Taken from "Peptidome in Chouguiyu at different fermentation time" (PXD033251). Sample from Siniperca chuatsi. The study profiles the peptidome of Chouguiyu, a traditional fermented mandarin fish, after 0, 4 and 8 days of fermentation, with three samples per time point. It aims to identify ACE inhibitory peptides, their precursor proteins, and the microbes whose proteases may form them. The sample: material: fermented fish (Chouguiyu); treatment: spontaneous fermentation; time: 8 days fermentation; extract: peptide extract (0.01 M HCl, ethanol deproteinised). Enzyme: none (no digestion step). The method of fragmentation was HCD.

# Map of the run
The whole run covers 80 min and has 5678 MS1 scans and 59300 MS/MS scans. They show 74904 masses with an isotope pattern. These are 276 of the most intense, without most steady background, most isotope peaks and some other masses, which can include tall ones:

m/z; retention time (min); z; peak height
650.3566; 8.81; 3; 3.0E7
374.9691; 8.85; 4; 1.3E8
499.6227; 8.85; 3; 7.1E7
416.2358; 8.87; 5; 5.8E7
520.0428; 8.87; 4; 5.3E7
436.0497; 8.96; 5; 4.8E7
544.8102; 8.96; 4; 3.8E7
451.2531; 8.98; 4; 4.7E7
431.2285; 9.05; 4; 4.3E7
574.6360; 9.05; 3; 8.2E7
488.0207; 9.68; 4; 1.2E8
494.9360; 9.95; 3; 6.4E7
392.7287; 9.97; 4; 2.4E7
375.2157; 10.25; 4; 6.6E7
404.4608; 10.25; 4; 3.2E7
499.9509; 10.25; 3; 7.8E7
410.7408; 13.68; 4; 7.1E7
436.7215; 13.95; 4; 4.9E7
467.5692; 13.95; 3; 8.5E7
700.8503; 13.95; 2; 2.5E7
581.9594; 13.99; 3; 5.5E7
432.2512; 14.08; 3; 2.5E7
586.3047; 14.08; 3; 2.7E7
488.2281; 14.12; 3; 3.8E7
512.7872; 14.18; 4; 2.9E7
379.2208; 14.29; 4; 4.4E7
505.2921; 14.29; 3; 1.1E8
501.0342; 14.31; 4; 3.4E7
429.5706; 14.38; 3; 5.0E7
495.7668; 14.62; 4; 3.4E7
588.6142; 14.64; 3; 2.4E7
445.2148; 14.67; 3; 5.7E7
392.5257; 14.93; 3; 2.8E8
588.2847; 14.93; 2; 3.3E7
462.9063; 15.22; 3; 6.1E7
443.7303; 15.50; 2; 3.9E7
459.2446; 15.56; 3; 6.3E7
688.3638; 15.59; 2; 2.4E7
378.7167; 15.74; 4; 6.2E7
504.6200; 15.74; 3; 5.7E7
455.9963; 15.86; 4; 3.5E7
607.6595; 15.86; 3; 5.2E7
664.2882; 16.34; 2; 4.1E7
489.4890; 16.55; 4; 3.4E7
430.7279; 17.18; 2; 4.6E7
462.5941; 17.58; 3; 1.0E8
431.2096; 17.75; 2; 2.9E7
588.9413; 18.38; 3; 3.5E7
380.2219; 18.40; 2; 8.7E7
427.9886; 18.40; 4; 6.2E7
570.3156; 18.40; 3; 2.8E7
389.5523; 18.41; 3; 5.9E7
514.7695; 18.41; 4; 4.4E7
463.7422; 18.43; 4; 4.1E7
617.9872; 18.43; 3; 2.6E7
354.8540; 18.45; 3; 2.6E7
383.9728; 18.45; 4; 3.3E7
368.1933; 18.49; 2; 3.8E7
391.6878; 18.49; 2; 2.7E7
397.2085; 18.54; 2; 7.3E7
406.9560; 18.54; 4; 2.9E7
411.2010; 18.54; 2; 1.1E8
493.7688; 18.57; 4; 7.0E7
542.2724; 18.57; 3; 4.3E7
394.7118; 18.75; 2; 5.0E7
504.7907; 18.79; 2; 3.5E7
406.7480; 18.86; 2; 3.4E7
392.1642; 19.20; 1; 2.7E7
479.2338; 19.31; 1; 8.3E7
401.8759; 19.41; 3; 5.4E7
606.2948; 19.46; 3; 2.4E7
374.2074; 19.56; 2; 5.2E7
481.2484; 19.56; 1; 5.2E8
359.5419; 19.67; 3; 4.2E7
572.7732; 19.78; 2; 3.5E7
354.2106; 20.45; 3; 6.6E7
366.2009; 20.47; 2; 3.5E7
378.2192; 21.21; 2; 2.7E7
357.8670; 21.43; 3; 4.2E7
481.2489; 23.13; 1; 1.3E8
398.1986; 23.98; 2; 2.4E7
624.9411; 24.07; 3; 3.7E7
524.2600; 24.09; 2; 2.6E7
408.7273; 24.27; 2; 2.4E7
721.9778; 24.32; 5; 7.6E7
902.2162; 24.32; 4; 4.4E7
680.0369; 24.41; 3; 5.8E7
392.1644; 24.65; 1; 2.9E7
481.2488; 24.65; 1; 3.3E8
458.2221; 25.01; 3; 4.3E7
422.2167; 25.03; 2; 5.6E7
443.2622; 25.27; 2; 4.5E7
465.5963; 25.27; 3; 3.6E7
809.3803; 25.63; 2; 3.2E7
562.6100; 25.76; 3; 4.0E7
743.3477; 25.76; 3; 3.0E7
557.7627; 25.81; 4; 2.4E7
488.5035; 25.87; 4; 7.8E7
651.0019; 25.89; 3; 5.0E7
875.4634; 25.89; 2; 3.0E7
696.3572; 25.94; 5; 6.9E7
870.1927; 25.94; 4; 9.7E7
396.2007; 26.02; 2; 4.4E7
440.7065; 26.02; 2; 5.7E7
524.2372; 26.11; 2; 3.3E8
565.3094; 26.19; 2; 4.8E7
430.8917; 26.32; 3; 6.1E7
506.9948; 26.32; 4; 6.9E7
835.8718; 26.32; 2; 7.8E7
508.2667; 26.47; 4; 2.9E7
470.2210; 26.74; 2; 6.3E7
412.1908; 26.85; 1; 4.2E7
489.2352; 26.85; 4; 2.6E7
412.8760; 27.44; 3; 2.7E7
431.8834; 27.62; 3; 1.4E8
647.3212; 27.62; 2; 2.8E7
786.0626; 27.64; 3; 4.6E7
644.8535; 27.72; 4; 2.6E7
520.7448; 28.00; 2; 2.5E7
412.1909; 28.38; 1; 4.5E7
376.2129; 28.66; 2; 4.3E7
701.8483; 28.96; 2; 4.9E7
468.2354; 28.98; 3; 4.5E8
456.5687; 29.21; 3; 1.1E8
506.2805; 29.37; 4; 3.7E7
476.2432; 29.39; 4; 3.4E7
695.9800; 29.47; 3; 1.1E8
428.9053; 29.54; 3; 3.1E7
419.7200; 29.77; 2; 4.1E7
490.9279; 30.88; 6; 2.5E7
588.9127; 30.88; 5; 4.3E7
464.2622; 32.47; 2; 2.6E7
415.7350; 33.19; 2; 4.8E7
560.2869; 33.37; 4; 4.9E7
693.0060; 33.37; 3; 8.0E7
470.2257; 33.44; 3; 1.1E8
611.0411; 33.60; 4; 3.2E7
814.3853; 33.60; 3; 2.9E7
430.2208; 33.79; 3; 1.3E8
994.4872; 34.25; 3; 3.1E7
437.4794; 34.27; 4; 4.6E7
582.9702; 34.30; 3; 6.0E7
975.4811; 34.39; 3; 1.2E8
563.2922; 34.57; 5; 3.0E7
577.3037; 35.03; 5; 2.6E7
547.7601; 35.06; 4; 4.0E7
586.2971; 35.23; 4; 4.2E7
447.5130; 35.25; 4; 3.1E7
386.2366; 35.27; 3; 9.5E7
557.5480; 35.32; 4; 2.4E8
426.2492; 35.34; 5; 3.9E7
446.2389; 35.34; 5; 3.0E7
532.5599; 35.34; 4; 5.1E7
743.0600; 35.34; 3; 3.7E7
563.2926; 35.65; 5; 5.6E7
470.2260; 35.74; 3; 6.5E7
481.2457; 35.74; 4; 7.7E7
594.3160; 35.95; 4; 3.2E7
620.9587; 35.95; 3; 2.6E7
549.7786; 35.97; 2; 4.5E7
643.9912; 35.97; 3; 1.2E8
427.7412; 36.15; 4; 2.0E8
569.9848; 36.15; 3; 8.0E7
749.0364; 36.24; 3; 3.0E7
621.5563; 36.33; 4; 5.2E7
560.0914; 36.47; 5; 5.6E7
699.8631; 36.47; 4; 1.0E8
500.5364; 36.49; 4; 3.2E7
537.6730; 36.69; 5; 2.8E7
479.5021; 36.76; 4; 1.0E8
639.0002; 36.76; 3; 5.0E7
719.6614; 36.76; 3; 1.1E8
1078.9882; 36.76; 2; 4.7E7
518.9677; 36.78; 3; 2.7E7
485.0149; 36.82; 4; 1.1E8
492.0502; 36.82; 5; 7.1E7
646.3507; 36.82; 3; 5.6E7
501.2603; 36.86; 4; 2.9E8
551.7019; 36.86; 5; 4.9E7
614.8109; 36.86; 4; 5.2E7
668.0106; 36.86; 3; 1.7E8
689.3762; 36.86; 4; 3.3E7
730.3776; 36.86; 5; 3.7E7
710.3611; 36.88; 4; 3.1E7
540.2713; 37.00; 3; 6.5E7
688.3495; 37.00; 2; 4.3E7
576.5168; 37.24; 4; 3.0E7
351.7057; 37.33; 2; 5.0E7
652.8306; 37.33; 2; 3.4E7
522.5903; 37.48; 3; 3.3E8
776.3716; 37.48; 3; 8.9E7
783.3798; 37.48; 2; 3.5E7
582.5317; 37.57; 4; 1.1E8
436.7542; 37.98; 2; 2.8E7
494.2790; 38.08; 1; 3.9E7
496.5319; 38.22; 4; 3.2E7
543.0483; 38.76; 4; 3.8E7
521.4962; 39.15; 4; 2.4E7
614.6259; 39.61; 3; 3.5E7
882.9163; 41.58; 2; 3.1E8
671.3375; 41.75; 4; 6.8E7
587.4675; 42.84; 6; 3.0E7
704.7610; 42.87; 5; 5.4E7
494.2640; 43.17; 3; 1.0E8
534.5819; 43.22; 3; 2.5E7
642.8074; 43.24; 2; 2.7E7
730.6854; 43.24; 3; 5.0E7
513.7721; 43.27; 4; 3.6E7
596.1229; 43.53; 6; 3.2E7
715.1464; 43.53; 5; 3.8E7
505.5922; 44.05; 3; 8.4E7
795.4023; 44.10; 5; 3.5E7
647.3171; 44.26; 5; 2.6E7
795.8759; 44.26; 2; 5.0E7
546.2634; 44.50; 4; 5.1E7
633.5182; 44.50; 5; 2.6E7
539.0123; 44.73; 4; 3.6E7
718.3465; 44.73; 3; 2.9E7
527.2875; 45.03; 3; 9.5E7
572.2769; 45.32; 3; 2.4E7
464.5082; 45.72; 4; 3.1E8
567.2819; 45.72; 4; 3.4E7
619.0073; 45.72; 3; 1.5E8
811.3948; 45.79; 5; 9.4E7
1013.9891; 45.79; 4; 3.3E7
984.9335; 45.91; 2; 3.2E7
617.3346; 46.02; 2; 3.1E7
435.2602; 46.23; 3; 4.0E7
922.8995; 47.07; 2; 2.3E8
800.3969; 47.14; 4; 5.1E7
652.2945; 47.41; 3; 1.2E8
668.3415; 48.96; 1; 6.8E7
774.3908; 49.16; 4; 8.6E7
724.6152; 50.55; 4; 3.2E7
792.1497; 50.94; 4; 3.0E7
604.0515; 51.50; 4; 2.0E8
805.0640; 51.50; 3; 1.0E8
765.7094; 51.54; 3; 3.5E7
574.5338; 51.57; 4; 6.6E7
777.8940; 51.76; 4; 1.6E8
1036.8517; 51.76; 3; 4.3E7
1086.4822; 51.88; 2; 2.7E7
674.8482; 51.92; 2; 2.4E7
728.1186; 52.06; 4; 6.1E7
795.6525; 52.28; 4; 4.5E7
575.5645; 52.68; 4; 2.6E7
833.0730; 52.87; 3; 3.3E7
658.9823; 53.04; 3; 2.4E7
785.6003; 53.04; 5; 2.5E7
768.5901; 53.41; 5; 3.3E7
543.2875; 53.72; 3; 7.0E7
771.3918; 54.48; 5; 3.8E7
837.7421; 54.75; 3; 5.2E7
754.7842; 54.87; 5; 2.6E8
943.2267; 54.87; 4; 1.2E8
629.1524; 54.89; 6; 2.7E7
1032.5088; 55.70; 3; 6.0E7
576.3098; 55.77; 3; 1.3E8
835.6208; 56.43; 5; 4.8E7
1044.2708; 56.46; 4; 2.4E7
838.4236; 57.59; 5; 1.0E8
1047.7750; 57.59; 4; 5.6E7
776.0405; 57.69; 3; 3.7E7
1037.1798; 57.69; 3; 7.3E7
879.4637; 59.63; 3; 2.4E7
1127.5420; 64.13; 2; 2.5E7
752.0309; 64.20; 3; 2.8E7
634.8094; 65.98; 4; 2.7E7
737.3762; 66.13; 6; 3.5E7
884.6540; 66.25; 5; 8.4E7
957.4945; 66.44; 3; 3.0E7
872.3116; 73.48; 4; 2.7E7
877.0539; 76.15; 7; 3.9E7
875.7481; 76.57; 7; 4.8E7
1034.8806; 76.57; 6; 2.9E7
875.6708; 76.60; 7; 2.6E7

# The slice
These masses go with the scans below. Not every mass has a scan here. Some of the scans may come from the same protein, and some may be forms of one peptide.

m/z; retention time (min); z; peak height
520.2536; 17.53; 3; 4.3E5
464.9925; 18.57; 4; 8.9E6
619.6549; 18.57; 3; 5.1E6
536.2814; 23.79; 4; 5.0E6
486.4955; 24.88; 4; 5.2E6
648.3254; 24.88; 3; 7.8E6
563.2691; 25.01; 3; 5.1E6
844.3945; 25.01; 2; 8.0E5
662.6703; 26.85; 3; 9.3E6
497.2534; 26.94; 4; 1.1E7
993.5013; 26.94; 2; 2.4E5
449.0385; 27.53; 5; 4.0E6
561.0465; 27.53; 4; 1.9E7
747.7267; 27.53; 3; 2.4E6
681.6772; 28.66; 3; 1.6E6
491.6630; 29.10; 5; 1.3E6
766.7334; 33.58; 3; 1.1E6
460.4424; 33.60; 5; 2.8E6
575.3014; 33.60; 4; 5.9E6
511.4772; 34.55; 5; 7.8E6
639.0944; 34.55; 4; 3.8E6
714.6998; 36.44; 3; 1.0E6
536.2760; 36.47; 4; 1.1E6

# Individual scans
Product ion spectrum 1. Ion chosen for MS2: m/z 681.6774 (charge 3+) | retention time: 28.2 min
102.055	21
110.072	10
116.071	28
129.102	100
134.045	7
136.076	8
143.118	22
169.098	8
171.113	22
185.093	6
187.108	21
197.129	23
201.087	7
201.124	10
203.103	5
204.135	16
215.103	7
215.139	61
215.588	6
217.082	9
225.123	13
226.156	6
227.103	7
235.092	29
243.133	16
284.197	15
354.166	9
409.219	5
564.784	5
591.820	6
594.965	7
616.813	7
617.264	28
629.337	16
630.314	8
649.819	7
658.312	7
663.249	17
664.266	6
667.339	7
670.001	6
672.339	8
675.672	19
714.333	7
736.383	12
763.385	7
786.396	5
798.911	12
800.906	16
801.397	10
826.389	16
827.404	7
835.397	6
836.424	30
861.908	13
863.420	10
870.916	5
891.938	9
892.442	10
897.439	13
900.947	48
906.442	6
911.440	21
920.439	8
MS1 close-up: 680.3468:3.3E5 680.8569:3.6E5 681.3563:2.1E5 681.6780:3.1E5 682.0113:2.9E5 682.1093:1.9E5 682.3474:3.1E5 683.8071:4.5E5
Likeliest peptide: ELEAEVDAEQRRGADAVKG, 90%
Fragment assignments: 102.06 a1 | 143.12 int(AV-CO) | 171.11 int(AV) | 187.11 y2-NH3 | 201.09 int(EA) | 204.14 y2 | 215.10 int(VD) | 215.14 a2 | 225.12 b2-H2O | 243.13 b2 | 354.17 b3-H2O | 629.34 y12++ | 675.67 prec-H2O+++ | 736.38 y14++ | 800.91 y15++ | 826.39 b15-H2O++ | 835.40 b15++ | 836.42 y16++ | 861.91 b16-H2O++ | 870.92 b16++ | 891.94 y17-H2O++ | 892.44 y17-NH3++ | 900.95 y17++ | 911.44 b17-H2O++ | 920.44 b17++

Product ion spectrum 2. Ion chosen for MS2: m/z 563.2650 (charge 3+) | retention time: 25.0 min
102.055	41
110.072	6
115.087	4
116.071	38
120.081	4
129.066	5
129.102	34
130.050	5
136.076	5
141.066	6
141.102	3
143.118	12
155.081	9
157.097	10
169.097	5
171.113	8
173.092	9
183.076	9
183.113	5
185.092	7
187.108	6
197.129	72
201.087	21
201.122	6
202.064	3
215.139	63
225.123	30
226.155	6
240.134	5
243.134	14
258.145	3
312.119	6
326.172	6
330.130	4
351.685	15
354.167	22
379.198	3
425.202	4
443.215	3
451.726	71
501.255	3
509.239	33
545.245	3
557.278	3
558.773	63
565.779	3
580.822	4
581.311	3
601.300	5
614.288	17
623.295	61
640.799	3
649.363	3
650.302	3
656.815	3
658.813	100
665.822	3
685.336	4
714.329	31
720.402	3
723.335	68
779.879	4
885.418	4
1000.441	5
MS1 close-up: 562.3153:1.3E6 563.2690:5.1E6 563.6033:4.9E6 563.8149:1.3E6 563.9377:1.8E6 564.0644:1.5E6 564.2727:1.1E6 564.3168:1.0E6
Against scan 1, the neutral mass is about 355.24 Da lighter. Shared peaks include scan 1's b2. Moved by the same mass, divided by the ion's charge: scan 1's y12++ to 451.73 (y8++ here), y14++ to 558.77 (y10++ here), y15++ to 623.30 (y11++ here), y16++ to 658.81 (y12++ here), y17++ to 723.34 (y13++ here).
Likeliest peptide: ELEAEVDAEQRRGAD, 90%
Fragment assignments: 102.06 a1 | 129.07 int(GA) | 173.09 int(EA-CO) | 183.08 int(EA-H2O) | 201.09 int(EA) | 215.14 a2 | 225.12 b2-H2O | 243.13 b2 | 312.12 int(EAE-H2O) | 330.13 int(EAE) | 351.69 y6++ | 354.17 b3-H2O | 425.20 b4-H2O | 443.22 b4 | 451.73 y8++ | 509.24 y9++ | 557.28 y5-NH3 | 558.77 y10++ | 614.29 y11-H2O++ | 623.30 y11++ | 650.30 y12-NH3++ | 658.81 y12++ | 685.34 y6-NH3 | 714.33 y13-H2O++ | 723.34 y13++ | 779.88 y14++ | 885.42 y8-NH3 | 1000.44 y9-NH3

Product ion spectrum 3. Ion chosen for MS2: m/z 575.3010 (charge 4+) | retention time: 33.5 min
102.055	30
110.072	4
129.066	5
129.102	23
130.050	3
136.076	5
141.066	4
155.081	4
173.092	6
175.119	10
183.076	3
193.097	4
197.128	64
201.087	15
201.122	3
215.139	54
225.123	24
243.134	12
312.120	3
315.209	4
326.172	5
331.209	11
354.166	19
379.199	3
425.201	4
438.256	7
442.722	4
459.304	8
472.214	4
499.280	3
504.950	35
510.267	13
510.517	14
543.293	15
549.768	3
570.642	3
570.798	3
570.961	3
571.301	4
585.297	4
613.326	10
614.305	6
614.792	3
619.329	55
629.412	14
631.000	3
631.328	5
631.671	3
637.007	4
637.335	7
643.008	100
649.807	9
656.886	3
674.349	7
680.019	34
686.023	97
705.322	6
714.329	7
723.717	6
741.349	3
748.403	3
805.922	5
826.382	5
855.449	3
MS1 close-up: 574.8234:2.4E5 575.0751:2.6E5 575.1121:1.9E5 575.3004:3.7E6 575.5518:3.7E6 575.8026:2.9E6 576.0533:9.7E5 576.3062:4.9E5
Likeliest peptide: ELEAEVDAEQRRGADAVKGVR, 99%
Fragment assignments: 102.06 a1 | 129.07 int(GA) | 173.09 int(EA-CO) | 175.12 y1 | 183.08 int(EA-H2O) | 201.09 int(EA) | 215.14 a2 | 225.12 b2-H2O | 243.13 b2 | 315.21 y6++ | 331.21 y3 | 354.17 b3-H2O | 425.20 b4-H2O | 438.26 y12+++ | 459.30 y4 | 504.95 y14+++ | 543.29 y15+++ | 570.80 prec-H2O++++ | 619.33 y17+++ | 629.41 y6 | 643.01 y18+++ | 656.89 y12++ | 686.02 y19+++ | 723.72 y20+++ | 748.40 y14-NH3++ | 805.92 y15-NH3++ | 826.38 b15-H2O++ | 855.45 y16-NH3++

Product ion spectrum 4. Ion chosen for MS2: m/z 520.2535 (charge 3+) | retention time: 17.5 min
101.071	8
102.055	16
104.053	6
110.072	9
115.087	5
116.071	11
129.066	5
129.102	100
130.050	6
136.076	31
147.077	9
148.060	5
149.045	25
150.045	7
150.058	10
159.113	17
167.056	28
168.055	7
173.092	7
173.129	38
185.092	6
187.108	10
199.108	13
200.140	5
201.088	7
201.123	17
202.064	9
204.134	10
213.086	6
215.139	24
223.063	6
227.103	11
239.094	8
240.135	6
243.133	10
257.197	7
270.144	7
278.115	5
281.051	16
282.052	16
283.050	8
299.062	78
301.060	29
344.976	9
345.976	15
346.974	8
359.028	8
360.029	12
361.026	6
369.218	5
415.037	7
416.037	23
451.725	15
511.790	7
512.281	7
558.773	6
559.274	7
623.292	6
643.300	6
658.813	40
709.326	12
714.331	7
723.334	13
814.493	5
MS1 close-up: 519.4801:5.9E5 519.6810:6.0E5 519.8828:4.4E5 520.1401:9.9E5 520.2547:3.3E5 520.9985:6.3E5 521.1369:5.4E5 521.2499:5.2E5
Compared with scan 2, this peptide measures about 129.03 Da lighter. The peaks in common include scan 2's y8++, y10++, y11++, y12++ and y13++.
Likeliest peptide: LEAEVDAEQRRGAD, 90%
Fragment assignments: 101.07 immonium Q | 102.06 immonium E | 215.14 a2 | 243.13 b2 | 451.73 y8++ | 558.77 y10++ | 559.27 y10++ 13C | 623.29 y11++ | 658.81 y12++ | 714.33 y13-H2O++ | 723.33 y13++

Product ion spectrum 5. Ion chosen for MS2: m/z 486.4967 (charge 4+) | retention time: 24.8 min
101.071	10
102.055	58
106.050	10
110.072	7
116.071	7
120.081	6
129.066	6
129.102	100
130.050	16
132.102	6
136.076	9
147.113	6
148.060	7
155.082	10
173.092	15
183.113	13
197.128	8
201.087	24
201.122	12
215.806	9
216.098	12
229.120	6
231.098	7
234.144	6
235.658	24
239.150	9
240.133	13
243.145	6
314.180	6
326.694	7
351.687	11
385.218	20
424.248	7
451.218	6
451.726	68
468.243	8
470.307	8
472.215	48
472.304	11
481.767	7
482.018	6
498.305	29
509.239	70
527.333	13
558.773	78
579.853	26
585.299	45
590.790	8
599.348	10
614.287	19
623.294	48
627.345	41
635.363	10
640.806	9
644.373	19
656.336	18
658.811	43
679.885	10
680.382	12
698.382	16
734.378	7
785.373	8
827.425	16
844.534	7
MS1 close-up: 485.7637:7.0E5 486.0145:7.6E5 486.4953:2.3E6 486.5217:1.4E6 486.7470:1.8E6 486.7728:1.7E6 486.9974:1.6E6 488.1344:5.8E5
Relative to scan 2, the neutral mass is about 255.18 Da heavier. Shared peaks include that scan's y6++, y8++, y9++, y10++, y11++ and y12++.
Likeliest peptide: VRELEAEVDAEQRRGAD, 99%
Fragment assignments: 101.07 immonium Q | 102.06 immonium E | 120.08 b2-NH3++ | 129.07 int(GA) | 173.09 int(EA-CO) | 201.09 int(EA) | 201.12 int(EV-CO) | 229.12 int(EV) | 239.15 b2-NH3 | 314.18 b5++ | 351.69 y6++ | 385.22 b3 | 451.73 y8++ | 470.31 a4 | 498.31 b4 | 509.24 y9++ | 558.77 y10++ | 599.35 a5 | 614.29 y11-H2O++ | 623.29 y11++ | 627.35 b5 | 658.81 y12++ | 698.38 b6 | 827.43 b7

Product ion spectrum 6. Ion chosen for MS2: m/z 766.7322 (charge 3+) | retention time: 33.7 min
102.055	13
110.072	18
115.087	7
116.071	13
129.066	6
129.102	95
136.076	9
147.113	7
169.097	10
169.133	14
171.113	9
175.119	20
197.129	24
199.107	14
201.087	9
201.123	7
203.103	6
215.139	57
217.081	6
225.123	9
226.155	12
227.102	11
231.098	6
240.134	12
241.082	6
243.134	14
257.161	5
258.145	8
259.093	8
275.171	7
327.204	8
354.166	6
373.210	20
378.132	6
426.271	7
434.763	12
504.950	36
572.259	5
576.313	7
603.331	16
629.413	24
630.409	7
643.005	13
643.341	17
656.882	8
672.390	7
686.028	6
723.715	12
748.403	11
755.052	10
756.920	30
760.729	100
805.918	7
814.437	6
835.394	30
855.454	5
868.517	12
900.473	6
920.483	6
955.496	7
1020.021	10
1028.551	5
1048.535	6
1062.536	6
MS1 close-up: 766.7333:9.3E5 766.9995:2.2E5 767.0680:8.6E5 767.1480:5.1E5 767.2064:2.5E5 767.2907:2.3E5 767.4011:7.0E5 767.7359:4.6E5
The same neutral mass as scan 3, at another charge and at about the same time. Shared peaks include scan 3's b2, y1, y6, y12++, y18+++, y19+++ and y20+++.
Likeliest peptide: ELEAEVDAEQRRGADAVKGVR, 90%
Fragment assignments: 102.06 a1 | 129.07 int(GA) | 171.11 int(AV) | 175.12 y1 | 201.09 int(EA) | 215.14 a2 | 225.12 b2-H2O | 243.13 b2 | 257.16 y2-NH3 | 354.17 b3-H2O | 572.26 b5 | 629.41 y6 | 643.01 y18+++ | 643.34 y18+++ 13C | 656.88 y12++ | 686.03 y19+++ | 723.72 y20+++ | 748.40 y14-NH3++ | 756.92 y14++ | 760.73 prec-H2O+++ | 805.92 y15-NH3++ | 814.44 y15++ | 835.39 b15++ | 955.50 y18-NH3++ | 1020.02 y19-NH3++ | 1062.54 b20++

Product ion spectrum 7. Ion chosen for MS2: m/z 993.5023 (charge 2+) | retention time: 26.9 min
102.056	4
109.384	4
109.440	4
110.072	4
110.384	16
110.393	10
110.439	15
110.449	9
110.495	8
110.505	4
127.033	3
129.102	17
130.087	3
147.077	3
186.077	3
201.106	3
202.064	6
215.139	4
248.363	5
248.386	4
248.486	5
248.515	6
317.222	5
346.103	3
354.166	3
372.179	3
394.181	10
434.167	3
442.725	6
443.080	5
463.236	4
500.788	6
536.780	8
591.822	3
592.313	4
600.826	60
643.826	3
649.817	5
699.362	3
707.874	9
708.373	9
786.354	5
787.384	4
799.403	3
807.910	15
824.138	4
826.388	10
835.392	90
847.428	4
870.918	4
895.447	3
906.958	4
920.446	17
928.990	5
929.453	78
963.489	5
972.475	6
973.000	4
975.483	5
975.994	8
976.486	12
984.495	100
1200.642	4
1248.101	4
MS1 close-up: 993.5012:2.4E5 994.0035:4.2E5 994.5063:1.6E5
Against scan 1, this peptide measures about 57.02 Da lighter. Recurring here: scan 1's b15++, b16++ and b17++. Moved by the same mass, divided by the ion's charge: scan 1's y12++ to 600.83 (y11++ here), y14++ to 707.87 (y13++ here), y16++ to 807.91 (y15++ here).
Likeliest peptide: ELEAEVDAEQRRGADAVK, 90%
Fragment assignments: 102.06 a1 | 129.10 y1-H2O | 130.09 y1-NH3 | 215.14 a2 | 317.22 y3 | 354.17 b3-H2O | 372.18 b3 | 500.79 y9++ | 591.82 y11-H2O++ | 592.31 y11-NH3++ | 600.83 y11++ | 649.82 y12-NH3++ | 699.36 y13-NH3++ | 707.87 y13++ | 708.37 y13++ 13C | 786.35 b7 | 799.40 y15-NH3++ | 807.91 y15++ | 826.39 b15-H2O++ | 835.39 b15++ | 870.92 b16++ | 920.45 b17++ | 928.99 y17++ | 984.50 prec-H2O++ | 1200.64 y11

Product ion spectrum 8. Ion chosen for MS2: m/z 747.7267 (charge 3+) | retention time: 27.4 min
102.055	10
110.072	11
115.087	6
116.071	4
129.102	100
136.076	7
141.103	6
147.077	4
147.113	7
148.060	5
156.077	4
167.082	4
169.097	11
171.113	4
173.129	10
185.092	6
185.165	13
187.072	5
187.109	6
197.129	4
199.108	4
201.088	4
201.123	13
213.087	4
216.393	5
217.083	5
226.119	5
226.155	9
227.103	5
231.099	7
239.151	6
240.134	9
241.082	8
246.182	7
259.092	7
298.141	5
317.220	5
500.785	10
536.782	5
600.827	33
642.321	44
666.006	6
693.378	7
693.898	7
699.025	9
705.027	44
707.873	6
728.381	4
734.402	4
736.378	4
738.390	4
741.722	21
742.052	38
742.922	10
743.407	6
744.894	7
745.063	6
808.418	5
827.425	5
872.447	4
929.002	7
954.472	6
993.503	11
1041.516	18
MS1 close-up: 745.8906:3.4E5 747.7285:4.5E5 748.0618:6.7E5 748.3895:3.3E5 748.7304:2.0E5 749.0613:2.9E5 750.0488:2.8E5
Relative to scan 7, this peptide measures about 255.17 Da heavier. The peaks in common include scan 7's y3, y9++, y11++ and y13++. Moved by the same mass: that scan's b7 to 1041.52 (b9 here).
Likeliest peptide: VRELEAEVDAEQRRGADAVK, 90%
Fragment assignments: 102.06 immonium E | 129.10 y1-H2O | 147.11 y1 | 239.15 b2-NH3 | 246.18 y2 | 317.22 y3 | 500.79 y9++ | 600.83 y11++ | 707.87 y13++ | 741.72 prec-H2O+++ | 742.05 prec-NH3+++ | 827.43 b7 | 872.45 y16++ | 954.47 b17-NH3++ | 993.50 y18++ | 1041.52 b9

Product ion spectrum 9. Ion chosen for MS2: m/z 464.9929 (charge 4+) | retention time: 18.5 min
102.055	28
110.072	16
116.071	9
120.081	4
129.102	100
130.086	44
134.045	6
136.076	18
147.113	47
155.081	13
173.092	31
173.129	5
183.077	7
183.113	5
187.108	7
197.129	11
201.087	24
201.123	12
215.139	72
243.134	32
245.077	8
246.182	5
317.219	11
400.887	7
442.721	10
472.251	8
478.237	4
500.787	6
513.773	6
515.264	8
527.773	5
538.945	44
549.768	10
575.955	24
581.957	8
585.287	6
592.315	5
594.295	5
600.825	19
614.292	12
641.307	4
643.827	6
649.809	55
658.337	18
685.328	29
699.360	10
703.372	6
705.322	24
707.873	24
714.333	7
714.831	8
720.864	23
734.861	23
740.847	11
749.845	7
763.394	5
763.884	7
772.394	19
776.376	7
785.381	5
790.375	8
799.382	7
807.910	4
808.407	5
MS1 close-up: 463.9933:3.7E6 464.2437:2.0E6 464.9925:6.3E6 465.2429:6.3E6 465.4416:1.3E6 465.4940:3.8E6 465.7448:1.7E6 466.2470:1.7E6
Compared with scan 7, the neutral mass is about 129.05 Da lighter. Recurring here: that scan's y3, y9++, y11++, y13++ and y15++. Shifted by that mass: scan 7's b3 to 243.13 (b2 here).
Likeliest peptide: LEAEVDAEQRRGADAVK, 99%
Fragment assignments: 102.06 immonium E | 129.10 y1-H2O | 130.09 y1-NH3 | 147.11 y1 | 215.14 a2 | 243.13 b2 | 246.18 y2 | 317.22 y3 | 400.89 y11+++ | 472.25 y13+++ | 500.79 y9++ | 515.26 y14+++ | 538.95 y15+++ | 581.96 y16+++ | 592.32 y11-NH3++ | 600.83 y11++ | 658.34 y12++ | 699.36 y13-NH3++ | 707.87 y13++ | 763.39 y14-H2O++ | 763.88 y14-NH3++ | 772.39 y14++ | 807.91 y15++ | 808.41 y15++ 13C

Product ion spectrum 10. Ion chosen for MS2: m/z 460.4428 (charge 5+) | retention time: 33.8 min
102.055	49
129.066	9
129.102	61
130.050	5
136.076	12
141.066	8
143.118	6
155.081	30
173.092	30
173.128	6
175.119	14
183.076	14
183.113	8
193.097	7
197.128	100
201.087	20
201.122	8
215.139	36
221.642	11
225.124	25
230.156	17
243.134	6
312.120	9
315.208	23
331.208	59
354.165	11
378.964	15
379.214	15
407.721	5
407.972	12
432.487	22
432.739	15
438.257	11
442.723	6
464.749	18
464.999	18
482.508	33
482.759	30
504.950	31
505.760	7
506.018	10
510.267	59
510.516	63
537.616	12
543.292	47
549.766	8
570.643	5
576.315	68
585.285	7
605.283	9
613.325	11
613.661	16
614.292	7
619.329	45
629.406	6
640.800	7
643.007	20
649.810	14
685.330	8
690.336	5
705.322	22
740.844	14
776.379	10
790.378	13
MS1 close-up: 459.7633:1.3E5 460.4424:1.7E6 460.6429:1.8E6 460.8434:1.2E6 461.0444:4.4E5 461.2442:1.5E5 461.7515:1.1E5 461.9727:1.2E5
Same neutral mass as scan 3, in a different charge state and at about the same time. Shared peaks include that scan's y3, y6, y6++, y12+++, y14+++, y15+++, y17+++ and y18+++.
Likeliest peptide: ELEAEVDAEQRRGADAVKGVR, 99%
Fragment assignments: 102.06 a1 | 175.12 y1 | 215.14 a2 | 221.64 y4-NH3++ | 225.12 b2-H2O | 230.16 y4++ | 243.13 b2 | 315.21 y6++ | 331.21 y3 | 354.17 b3-H2O | 438.26 y12+++ | 504.95 y14+++ | 543.29 y15+++ | 576.32 y16+++ | 619.33 y17+++ | 629.41 y6 | 643.01 y18+++

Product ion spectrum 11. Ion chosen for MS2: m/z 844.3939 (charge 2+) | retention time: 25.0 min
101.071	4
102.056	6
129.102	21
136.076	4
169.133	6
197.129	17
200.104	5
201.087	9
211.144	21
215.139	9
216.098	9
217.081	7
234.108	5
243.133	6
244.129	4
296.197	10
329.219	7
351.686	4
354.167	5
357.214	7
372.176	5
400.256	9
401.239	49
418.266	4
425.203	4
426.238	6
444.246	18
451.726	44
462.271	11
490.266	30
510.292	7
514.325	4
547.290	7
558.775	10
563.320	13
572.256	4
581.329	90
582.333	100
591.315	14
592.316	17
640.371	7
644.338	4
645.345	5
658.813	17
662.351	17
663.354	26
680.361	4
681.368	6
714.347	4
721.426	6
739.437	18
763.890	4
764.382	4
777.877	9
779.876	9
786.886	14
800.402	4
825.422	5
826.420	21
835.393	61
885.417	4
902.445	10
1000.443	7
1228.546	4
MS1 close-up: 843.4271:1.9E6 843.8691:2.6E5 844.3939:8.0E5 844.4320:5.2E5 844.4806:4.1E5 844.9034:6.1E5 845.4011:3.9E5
Same neutral mass as scan 2, in a different charge state and at about the same time. The peaks in common include scan 2's b2, y8++, y10++, y12++ and y14++.
Likeliest peptide: ELEAEVDAEQRRGAD, 90%
Fragment assignments: 101.07 immonium Q | 102.06 a1 | 215.14 a2 | 243.13 b2 | 354.17 b3-H2O | 372.18 b3 | 425.20 b4-H2O | 451.73 y8++ | 558.78 y10++ | 572.26 b5 | 658.81 y12++ | 777.88 b14++ | 779.88 y14++ | 835.39 prec-H2O++ | 885.42 y8-NH3 | 902.45 y8 | 1000.44 y9-NH3 | 1228.55 y11-NH3

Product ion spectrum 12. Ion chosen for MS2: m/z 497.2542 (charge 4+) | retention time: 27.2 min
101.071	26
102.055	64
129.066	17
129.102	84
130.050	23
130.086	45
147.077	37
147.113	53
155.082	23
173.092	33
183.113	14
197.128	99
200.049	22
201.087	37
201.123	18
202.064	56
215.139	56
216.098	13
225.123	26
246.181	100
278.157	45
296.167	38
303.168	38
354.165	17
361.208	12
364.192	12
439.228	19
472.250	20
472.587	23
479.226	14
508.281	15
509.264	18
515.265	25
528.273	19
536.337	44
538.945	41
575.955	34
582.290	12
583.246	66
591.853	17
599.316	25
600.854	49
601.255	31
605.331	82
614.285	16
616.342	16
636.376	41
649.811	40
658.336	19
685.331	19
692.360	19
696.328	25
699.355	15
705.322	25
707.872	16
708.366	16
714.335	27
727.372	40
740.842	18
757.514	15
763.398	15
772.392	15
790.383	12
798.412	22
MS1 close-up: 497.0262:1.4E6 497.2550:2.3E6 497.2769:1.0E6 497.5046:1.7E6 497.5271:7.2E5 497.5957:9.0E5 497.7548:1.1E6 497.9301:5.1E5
Compared with scan 1, the neutral mass is about 57.02 Da lighter. Moved by the same mass, divided by the ion's charge: that scan's y2 to 147.11 (y1 here), y14++ to 707.87 (y13++ here), y15++ to 772.39 (y14++ here).
Likeliest peptide: ELEAEVDAEQRRGADAVK, 90%
Fragment assignments: 101.07 immonium Q | 102.06 a1 | 129.10 y1-H2O | 130.09 y1-NH3 | 147.11 y1 | 215.14 a2 | 225.12 b2-H2O | 246.18 y2 | 354.17 b3-H2O | 439.23 y12+++ | 472.25 y13+++ | 472.59 y13+++ 13C | 515.27 y14+++ | 538.95 y15+++ | 658.34 y12++ | 699.36 y13-NH3++ | 707.87 y13++ | 772.39 y14++

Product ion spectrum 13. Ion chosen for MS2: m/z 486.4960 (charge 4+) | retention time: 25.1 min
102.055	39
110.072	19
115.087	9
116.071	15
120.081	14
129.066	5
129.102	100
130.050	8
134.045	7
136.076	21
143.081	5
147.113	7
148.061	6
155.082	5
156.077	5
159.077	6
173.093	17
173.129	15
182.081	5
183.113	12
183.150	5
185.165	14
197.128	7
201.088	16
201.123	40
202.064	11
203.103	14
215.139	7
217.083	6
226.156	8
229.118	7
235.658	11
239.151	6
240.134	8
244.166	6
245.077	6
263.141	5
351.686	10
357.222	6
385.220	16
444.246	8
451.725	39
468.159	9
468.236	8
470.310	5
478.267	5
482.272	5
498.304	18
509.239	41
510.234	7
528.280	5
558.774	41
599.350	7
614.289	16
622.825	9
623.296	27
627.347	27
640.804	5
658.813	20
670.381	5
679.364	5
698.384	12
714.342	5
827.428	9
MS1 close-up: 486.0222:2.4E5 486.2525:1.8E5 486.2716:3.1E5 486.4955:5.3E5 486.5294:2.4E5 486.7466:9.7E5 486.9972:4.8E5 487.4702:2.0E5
The same precursor as scan 5 and at about the same time. Recurring here: that scan's b6, b7, y6++, y8++, y9++, y10++, y11++ and y12++.
Likeliest peptide: VRELEAEVDAEQRRGAD, 99%
Fragment assignments: 102.06 immonium E | 120.08 b2-NH3++ | 134.05 y1 | 239.15 b2-NH3 | 351.69 y6++ | 357.22 a3 | 385.22 b3 | 451.73 y8++ | 470.31 a4 | 498.30 b4 | 509.24 y9++ | 528.28 int(RELE) | 558.77 y10++ | 599.35 a5 | 614.29 y11-H2O++ | 623.30 y11++ | 627.35 b5 | 658.81 y12++ | 698.38 b6 | 827.43 b7

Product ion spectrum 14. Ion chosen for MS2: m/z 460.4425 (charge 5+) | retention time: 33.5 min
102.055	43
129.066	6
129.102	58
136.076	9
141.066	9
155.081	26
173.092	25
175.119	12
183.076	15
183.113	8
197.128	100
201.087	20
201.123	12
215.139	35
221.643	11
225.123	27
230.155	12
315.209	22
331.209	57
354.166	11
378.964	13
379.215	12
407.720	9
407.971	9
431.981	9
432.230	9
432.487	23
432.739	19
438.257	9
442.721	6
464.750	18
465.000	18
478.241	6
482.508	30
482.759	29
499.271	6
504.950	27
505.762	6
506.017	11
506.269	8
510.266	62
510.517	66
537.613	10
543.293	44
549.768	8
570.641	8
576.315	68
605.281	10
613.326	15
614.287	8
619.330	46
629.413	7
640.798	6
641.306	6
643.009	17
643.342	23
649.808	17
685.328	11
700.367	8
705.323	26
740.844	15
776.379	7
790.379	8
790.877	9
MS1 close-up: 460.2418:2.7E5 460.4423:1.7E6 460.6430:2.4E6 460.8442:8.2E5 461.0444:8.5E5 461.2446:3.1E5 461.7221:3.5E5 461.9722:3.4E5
The same neutral mass as scan 3, in a different charge state and at about the same time. Shared peaks include scan 3's y3, y6, y6++, y12+++, y14+++, y15+++, y17+++ and y18+++.
Likeliest peptide: ELEAEVDAEQRRGADAVKGVR, 99%
Fragment assignments: 102.06 a1 | 175.12 y1 | 215.14 a2 | 221.64 y4-NH3++ | 225.12 b2-H2O | 230.16 y4++ | 315.21 y6++ | 331.21 y3 | 354.17 b3-H2O | 438.26 y12+++ | 504.95 y14+++ | 543.29 y15+++ | 576.32 y16+++ | 619.33 y17+++ | 629.41 y6 | 643.01 y18+++ | 643.34 y18+++ 13C

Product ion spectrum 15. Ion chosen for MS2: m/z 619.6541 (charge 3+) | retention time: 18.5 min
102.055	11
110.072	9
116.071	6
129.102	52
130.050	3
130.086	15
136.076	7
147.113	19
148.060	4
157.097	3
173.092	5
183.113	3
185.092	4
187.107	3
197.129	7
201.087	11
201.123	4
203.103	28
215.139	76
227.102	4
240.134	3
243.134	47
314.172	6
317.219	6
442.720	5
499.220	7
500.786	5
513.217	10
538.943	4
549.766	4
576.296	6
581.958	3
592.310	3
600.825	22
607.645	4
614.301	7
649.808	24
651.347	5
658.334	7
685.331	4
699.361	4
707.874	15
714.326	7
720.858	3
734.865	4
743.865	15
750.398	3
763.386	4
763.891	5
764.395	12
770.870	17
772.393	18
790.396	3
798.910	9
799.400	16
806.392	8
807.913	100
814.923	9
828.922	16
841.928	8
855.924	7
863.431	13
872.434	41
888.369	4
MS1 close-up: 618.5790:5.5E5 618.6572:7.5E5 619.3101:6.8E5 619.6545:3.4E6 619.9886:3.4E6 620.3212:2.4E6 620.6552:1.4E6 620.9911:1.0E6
The same neutral mass as scan 9, at another charge and at about the same time. The peaks in common include scan 9's y9++, y11++, y12++, y13++, y14++, y15++, y15+++ and y16+++.
Likeliest peptide: LEAEVDAEQRRGADAVK, 99%
Fragment assignments: 102.06 immonium E | 129.10 y1-H2O | 130.09 y1-NH3 | 147.11 y1 | 173.09 int(EA-CO) | 201.09 int(EA) | 215.14 a2 | 243.13 b2 | 314.17 b3 | 317.22 y3 | 500.79 y9++ | 538.94 y15+++ | 581.96 y16+++ | 592.31 y11-NH3++ | 600.83 y11++ | 658.33 y12++ | 699.36 y13-NH3++ | 707.87 y13++ | 763.39 y14-H2O++ | 763.89 y14-H2O++ 13C | 770.87 b14++ | 772.39 y14++ | 798.91 y15-H2O++ | 799.40 y15-NH3++ | 806.39 b15++ | 807.91 y15++ | 855.92 b16++ | 863.43 y16-H2O++ | 872.43 y16++

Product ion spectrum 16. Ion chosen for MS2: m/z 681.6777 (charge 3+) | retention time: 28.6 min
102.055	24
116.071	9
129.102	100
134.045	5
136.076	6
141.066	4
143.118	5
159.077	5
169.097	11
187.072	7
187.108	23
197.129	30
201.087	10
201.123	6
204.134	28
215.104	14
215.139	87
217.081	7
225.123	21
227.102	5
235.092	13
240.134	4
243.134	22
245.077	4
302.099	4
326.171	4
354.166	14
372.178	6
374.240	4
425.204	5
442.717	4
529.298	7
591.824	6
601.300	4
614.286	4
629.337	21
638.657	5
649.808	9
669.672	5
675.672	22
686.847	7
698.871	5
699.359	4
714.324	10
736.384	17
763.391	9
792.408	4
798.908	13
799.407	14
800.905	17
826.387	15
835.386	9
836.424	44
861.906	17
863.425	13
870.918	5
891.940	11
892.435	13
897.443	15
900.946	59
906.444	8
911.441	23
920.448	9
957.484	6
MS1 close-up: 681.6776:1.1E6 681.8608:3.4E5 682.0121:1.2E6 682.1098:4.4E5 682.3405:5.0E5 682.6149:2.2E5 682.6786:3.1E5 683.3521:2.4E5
Same precursor as scan 1 and at about the same time. Shared peaks include that scan's b16++, b17++, y2, y12++, y14++, y15++, y16++ and y17++.
Likeliest peptide: ELEAEVDAEQRRGADAVKG, 99%
Fragment assignments: 102.06 a1 | 159.08 int(DA-CO) | 187.07 int(DA) | 187.11 y2-NH3 | 201.09 int(EA) | 204.13 y2 | 215.10 int(VD) | 215.14 a2 | 225.12 b2-H2O | 243.13 b2 | 354.17 b3-H2O | 372.18 b3 | 374.24 y4 | 425.20 b4-H2O | 529.30 y10++ | 629.34 y12++ | 638.66 y18+++ | 675.67 prec-H2O+++ | 686.85 y13++ | 736.38 y14++ | 800.91 y15++ | 826.39 b15-H2O++ | 835.39 b15++ | 836.42 y16++ | 861.91 b16-H2O++ | 870.92 b16++ | 891.94 y17-H2O++ | 892.44 y17-NH3++ | 900.95 y17++ | 911.44 b17-H2O++ | 920.45 b17++ | 957.48 y18++

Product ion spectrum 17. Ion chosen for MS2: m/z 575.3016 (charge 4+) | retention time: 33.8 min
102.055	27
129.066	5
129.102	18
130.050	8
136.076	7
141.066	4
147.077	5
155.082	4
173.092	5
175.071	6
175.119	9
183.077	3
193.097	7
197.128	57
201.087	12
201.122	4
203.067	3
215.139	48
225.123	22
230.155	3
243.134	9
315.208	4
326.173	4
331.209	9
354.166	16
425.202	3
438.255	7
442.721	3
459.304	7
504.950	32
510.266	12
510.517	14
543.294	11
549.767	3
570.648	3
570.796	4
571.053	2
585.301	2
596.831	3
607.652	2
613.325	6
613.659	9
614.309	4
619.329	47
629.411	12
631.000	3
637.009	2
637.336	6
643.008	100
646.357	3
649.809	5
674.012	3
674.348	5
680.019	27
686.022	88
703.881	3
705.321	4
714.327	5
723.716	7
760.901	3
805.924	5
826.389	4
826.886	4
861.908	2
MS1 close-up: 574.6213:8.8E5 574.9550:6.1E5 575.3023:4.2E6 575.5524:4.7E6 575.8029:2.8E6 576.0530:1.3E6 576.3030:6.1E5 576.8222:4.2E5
The same neutral mass as scan 10, in a different charge state and at about the same time. Shared peaks include scan 10's y4++, y6, y6++, y12+++, y14+++, y15+++, y17+++ and y18+++.
Likeliest peptide: ELEAEVDAEQRRGADAVKGVR, 99%
Fragment assignments: 102.06 a1 | 129.07 int(GA) | 173.09 int(EA-CO) | 175.12 y1 | 183.08 int(EA-H2O) | 201.09 int(EA) | 215.14 a2 | 225.12 b2-H2O | 230.16 y4++ | 243.13 b2 | 315.21 y6++ | 331.21 y3 | 354.17 b3-H2O | 425.20 b4-H2O | 438.26 y12+++ | 459.30 y4 | 504.95 y14+++ | 543.29 y15+++ | 570.80 prec-H2O++++ | 619.33 y17+++ | 629.41 y6 | 643.01 y18+++ | 686.02 y19+++ | 723.72 y20+++ | 805.92 y15-NH3++ | 826.39 b15-H2O++ | 826.89 b15-NH3++ | 861.91 b16-H2O++

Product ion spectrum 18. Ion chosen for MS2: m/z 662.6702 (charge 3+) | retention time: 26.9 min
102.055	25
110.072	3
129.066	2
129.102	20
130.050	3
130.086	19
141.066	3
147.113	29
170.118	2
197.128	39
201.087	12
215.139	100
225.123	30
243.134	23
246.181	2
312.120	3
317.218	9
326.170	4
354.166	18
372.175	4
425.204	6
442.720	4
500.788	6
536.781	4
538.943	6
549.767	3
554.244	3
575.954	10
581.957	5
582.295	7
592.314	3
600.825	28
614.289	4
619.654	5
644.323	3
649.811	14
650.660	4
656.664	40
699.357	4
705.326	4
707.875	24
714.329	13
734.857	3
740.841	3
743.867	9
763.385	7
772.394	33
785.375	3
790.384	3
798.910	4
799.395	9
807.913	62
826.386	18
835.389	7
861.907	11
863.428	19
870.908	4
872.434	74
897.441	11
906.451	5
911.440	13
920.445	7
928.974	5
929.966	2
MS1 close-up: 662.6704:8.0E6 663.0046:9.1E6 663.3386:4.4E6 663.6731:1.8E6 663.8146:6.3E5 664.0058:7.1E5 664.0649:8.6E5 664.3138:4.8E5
Same neutral mass as scan 12, in a different charge state and at about the same time. Recurring here: that scan's y1, y2, y13++, y14++ and y15+++.
Likeliest peptide: ELEAEVDAEQRRGADAVK, 99%
Fragment assignments: 102.06 a1 | 129.07 int(GA) | 129.10 y1-H2O | 130.09 y1-NH3 | 147.11 y1 | 201.09 int(EA) | 215.14 a2 | 225.12 b2-H2O | 243.13 b2 | 246.18 y2 | 317.22 y3 | 354.17 b3-H2O | 372.18 b3 | 425.20 b4-H2O | 500.79 y9++ | 538.94 y15+++ | 554.24 b5-H2O | 581.96 y16+++ | 582.30 y16+++ 13C | 592.31 y11-NH3++ | 600.83 y11++ | 619.65 y17+++ | 656.66 prec-H2O+++ | 699.36 y13-NH3++ | 707.88 y13++ | 763.39 y14-H2O++ | 772.39 y14++ | 798.91 y15-H2O++ | 799.40 y15-NH3++ | 807.91 y15++ | 826.39 b15-H2O++ | 835.39 b15++ | 861.91 b16-H2O++ | 863.43 y16-H2O++ | 870.91 b16++ | 872.43 y16++ | 911.44 b17-H2O++ | 920.45 b17++ | 928.97 y17++

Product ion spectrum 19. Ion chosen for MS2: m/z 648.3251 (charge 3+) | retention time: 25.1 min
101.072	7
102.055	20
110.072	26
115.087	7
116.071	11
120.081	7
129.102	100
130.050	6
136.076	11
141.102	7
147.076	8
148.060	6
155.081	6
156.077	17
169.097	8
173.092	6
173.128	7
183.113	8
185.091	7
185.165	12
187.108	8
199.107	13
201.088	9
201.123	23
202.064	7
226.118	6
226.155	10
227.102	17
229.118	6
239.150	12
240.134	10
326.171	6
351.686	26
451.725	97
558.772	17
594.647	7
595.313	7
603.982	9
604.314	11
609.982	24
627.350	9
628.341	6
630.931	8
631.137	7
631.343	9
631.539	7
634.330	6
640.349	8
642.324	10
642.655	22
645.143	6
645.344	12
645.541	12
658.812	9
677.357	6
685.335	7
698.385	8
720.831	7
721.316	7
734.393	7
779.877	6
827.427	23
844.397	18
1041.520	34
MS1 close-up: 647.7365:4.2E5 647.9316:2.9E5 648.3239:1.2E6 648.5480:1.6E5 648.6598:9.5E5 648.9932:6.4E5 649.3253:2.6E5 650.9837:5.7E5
Same neutral mass as scan 13, at another charge and at about the same time. Shared peaks include that scan's b5, b6, b7, y6++, y8++, y10++ and y12++.
Likeliest peptide: VRELEAEVDAEQRRGAD, 99%
Fragment assignments: 101.07 immonium Q | 102.06 immonium E | 120.08 b2-NH3++ | 239.15 b2-NH3 | 351.69 y6++ | 451.73 y8++ | 558.77 y10++ | 627.35 b5 | 642.32 prec-H2O+++ | 642.66 prec-NH3+++ | 658.81 y12++ | 685.34 b12++ | 698.39 b6 | 779.88 y14++ | 827.43 b7 | 844.40 y15++ | 1041.52 b9

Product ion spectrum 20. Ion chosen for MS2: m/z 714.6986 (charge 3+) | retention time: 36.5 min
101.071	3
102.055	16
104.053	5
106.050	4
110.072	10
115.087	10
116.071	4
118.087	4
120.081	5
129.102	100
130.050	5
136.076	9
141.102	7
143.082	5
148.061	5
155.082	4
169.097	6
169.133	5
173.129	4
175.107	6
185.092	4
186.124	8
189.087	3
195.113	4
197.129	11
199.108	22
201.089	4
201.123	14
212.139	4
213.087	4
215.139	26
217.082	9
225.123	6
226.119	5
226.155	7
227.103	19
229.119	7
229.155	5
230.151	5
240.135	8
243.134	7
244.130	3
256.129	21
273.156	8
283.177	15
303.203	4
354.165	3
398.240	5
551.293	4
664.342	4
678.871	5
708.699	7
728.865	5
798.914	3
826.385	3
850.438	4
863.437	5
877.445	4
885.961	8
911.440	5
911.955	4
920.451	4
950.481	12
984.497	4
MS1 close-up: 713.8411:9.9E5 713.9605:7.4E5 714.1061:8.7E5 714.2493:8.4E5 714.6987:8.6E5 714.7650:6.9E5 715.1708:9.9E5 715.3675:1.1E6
Against scan 16, this peptide measures about 99.06 Da heavier. Shared peaks include scan 16's b2 and b17++. Moved by the same mass, divided by the ion's charge: scan 16's y2 to 303.20 (y3 here), y12++ to 678.87 (y13++ here), y15++ to 850.44 (y16++ here), y16++ to 885.96 (y17++ here), y17++ to 950.48 (y18++ here).
Likeliest peptide: ELEAEVDAEQRRGADAVKGV, 90%
Fragment assignments: 101.07 immonium Q | 102.06 a1 | 118.09 y1 | 175.11 y2 | 215.14 a2 | 225.12 b2-H2O | 243.13 b2 | 303.20 y3 | 354.17 b3-H2O | 678.87 y13++ | 708.70 prec-H2O+++ | 826.39 b15-H2O++ | 850.44 y16++ | 877.45 y17-NH3++ | 885.96 y17++ | 911.44 b17-H2O++ | 920.45 b17++ | 950.48 y18++ | 984.50 b18++

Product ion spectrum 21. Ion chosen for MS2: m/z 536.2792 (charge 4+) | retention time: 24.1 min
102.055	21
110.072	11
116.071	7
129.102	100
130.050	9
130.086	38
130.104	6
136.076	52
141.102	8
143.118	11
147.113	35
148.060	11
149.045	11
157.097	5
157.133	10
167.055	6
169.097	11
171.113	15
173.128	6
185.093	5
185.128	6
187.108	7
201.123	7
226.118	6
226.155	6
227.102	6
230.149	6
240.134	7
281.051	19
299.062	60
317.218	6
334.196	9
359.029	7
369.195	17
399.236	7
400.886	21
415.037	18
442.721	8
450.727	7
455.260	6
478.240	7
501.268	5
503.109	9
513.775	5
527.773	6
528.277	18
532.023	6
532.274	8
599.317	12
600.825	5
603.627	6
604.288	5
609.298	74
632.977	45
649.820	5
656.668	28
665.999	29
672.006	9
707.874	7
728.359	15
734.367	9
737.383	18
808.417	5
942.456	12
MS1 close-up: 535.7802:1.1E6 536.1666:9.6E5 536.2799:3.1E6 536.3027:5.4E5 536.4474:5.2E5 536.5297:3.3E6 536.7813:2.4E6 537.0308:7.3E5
Relative to scan 8, the neutral mass is about 99.07 Da lighter. The peaks in common include that scan's y1, y3, y11++ and y13++. Shifted by that mass: that scan's b7 to 728.36 (b6 here), b9 to 942.46 (b8 here).
Likeliest peptide: RELEAEVDAEQRRGADAVK, 99%
Fragment assignments: 102.06 immonium E | 129.10 y1-H2O | 130.09 y1-NH3 | 130.10 y1-H2O 13C | 147.11 y1 | 317.22 y3 | 334.20 y9+++ | 399.24 b3 | 400.89 y11+++ | 528.28 b4 | 532.02 prec-NH3++++ | 532.27 prec-NH3++++ 13C | 599.32 b5 | 600.83 y11++ | 609.30 b16+++ | 632.98 b17+++ | 649.82 y12-NH3++ | 666.00 b18+++ | 707.87 y13++ | 728.36 b6 | 942.46 b8

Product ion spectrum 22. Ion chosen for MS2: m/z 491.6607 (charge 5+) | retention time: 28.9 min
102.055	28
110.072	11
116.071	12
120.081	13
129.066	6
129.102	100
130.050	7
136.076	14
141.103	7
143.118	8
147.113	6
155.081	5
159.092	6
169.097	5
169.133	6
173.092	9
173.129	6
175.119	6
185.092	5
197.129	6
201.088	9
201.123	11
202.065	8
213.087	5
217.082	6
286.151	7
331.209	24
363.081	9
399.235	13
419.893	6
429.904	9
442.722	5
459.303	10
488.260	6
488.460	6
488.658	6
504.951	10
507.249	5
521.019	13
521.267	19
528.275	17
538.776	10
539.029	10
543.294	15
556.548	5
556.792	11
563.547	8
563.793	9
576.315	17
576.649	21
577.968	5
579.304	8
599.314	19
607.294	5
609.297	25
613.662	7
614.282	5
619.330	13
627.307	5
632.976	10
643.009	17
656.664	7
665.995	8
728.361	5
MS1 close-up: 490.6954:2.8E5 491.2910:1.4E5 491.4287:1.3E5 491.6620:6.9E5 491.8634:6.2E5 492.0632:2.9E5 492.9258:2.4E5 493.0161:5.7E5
Against scan 10, the neutral mass is about 156.09 Da heavier. Recurring here: scan 10's y1, y3, y14+++, y15+++, y16+++, y17+++ and y18+++.
Likeliest peptide: RELEAEVDAEQRRGADAVKGVR, 90%
Fragment assignments: 102.06 immonium E | 175.12 y1 | 286.15 b2 | 331.21 y3 | 399.24 b3 | 459.30 y4 | 488.26 prec-NH3^5 | 488.46 prec-NH3^5 13C | 488.66 prec-NH3^5 13C2 | 504.95 y14+++ | 507.25 b9++ | 528.28 b4 | 543.29 y15+++ | 576.32 y16+++ | 576.65 y16+++ 13C | 599.31 b5 | 609.30 b16+++ | 619.33 y17+++ | 632.98 b17+++ | 643.01 y18+++ | 666.00 b18+++ | 728.36 b6

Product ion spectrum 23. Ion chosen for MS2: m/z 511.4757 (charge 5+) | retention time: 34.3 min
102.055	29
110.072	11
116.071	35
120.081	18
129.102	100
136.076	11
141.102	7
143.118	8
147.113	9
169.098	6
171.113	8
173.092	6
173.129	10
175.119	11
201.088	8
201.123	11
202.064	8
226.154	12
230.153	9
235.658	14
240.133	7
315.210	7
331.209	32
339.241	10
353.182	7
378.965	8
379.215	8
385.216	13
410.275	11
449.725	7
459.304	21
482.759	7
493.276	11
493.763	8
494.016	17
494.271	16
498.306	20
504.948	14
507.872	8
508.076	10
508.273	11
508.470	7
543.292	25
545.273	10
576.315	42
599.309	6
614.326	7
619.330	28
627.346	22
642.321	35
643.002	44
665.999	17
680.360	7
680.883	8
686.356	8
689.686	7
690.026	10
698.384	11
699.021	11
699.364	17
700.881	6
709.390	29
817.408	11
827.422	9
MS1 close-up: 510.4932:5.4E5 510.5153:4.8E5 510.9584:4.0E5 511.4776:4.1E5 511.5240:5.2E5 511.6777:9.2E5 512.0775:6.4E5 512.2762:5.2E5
Relative to scan 22, this peptide measures about 99.07 Da heavier. The peaks in common include that scan's y1, y3, y4, y14+++, y15+++, y16+++, y17+++ and y18+++. Moved by the same mass: that scan's b2 to 385.22 (b3 here), b3 to 498.31 (b4 here), b4 to 627.35 (b5 here), b5 to 698.38 (b6 here), b6 to 827.42 (b7 here).
Likeliest peptide: VRELEAEVDAEQRRGADAVKGVR, 99%
Fragment assignments: 102.06 immonium E | 120.08 b2-NH3++ | 143.12 int(AV-CO) | 171.11 int(AV) | 173.09 int(EA-CO) | 175.12 y1 | 201.09 int(EA) | 230.15 y4++ | 315.21 y6++ | 331.21 y3 | 385.22 b3 | 459.30 y4 | 498.31 b4 | 504.95 y14+++ | 507.87 prec-H2O^5 | 508.08 prec-NH3^5 | 508.27 prec-NH3^5 13C | 508.47 prec-NH3^5 13C2 | 543.29 y15+++ | 576.32 y16+++ | 619.33 y17+++ | 627.35 b5 | 642.32 b17+++ | 643.00 y18+++ | 666.00 b18+++ | 698.38 b6 | 699.02 b19+++ | 827.42 b7

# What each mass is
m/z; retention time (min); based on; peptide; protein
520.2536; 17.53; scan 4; LEAEVDAEQRRGAD; Fast skeletal muscle myosin heavy chain isoform 3 (G0YU50)
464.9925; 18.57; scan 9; LEAEVDAEQRRGADAVK; Fast skeletal muscle myosin heavy chain isoform 3 (G0YU50)
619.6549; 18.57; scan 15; LEAEVDAEQRRGADAVK; Fast skeletal muscle myosin heavy chain isoform 3 (G0YU50)
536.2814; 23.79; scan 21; RELEAEVDAEQRRGADAVK; Fast skeletal muscle myosin heavy chain isoform 3 (G0YU50)
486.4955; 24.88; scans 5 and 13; VRELEAEVDAEQRRGAD; Fast skeletal muscle myosin heavy chain isoform 3 (G0YU50)
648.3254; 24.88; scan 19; VRELEAEVDAEQRRGAD; Fast skeletal muscle myosin heavy chain isoform 3 (G0YU50)
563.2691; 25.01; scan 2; ELEAEVDAEQRRGAD; Fast skeletal muscle myosin heavy chain isoform 3 (G0YU50)
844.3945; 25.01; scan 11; ELEAEVDAEQRRGAD; Fast skeletal muscle myosin heavy chain isoform 3 (G0YU50)
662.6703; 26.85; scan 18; ELEAEVDAEQRRGADAVK; Fast skeletal muscle myosin heavy chain isoform 3 (G0YU50)
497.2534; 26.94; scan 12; ELEAEVDAEQRRGADAVK; Fast skeletal muscle myosin heavy chain isoform 3 (G0YU50)
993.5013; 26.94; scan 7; ELEAEVDAEQRRGADAVK; Fast skeletal muscle myosin heavy chain isoform 3 (G0YU50)
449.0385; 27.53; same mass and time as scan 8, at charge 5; VRELEAEVDAEQRRGADAVK; Fast skeletal muscle myosin heavy chain isoform 3 (G0YU50)
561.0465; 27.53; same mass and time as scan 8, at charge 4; VRELEAEVDAEQRRGADAVK; Fast skeletal muscle myosin heavy chain isoform 3 (G0YU50)
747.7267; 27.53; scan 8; VRELEAEVDAEQRRGADAVK; Fast skeletal muscle myosin heavy chain isoform 3 (G0YU50)
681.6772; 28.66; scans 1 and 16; ELEAEVDAEQRRGADAVKG; Fast skeletal muscle myosin heavy chain isoform 3 (G0YU50)
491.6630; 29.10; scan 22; RELEAEVDAEQRRGADAVKGVR; Fast skeletal muscle myosin heavy chain isoform 3 (G0YU50)
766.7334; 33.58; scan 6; ELEAEVDAEQRRGADAVKGVR; Fast skeletal muscle myosin heavy chain isoform 3 (G0YU50)
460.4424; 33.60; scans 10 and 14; ELEAEVDAEQRRGADAVKGVR; Fast skeletal muscle myosin heavy chain isoform 3 (G0YU50)
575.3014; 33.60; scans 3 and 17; ELEAEVDAEQRRGADAVKGVR; Fast skeletal muscle myosin heavy chain isoform 3 (G0YU50)
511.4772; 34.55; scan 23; VRELEAEVDAEQRRGADAVKGVR; Fast skeletal muscle myosin heavy chain isoform 3 (G0YU50)
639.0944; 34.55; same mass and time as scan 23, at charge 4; VRELEAEVDAEQRRGADAVKGVR; Fast skeletal muscle myosin heavy chain isoform 3 (G0YU50)
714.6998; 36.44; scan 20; ELEAEVDAEQRRGADAVKGV; Fast skeletal muscle myosin heavy chain isoform 3 (G0YU50)
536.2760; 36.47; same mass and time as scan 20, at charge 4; ELEAEVDAEQRRGADAVKGV; Fast skeletal muscle myosin heavy chain isoform 3 (G0YU50)

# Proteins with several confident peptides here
- Scans 1, 2, 3, 4, 5, 6, 7, 8, 9, 10, 11, 12, 13, 14, 15, 16, 17, 18, 19, 20, 21, 22 and 23: 12 peptides of Fast skeletal muscle myosin heavy chain isoform 3 (G0YU50, Siniperca chuatsi). These scans cover residues 1822-1844 of its 1937 residues.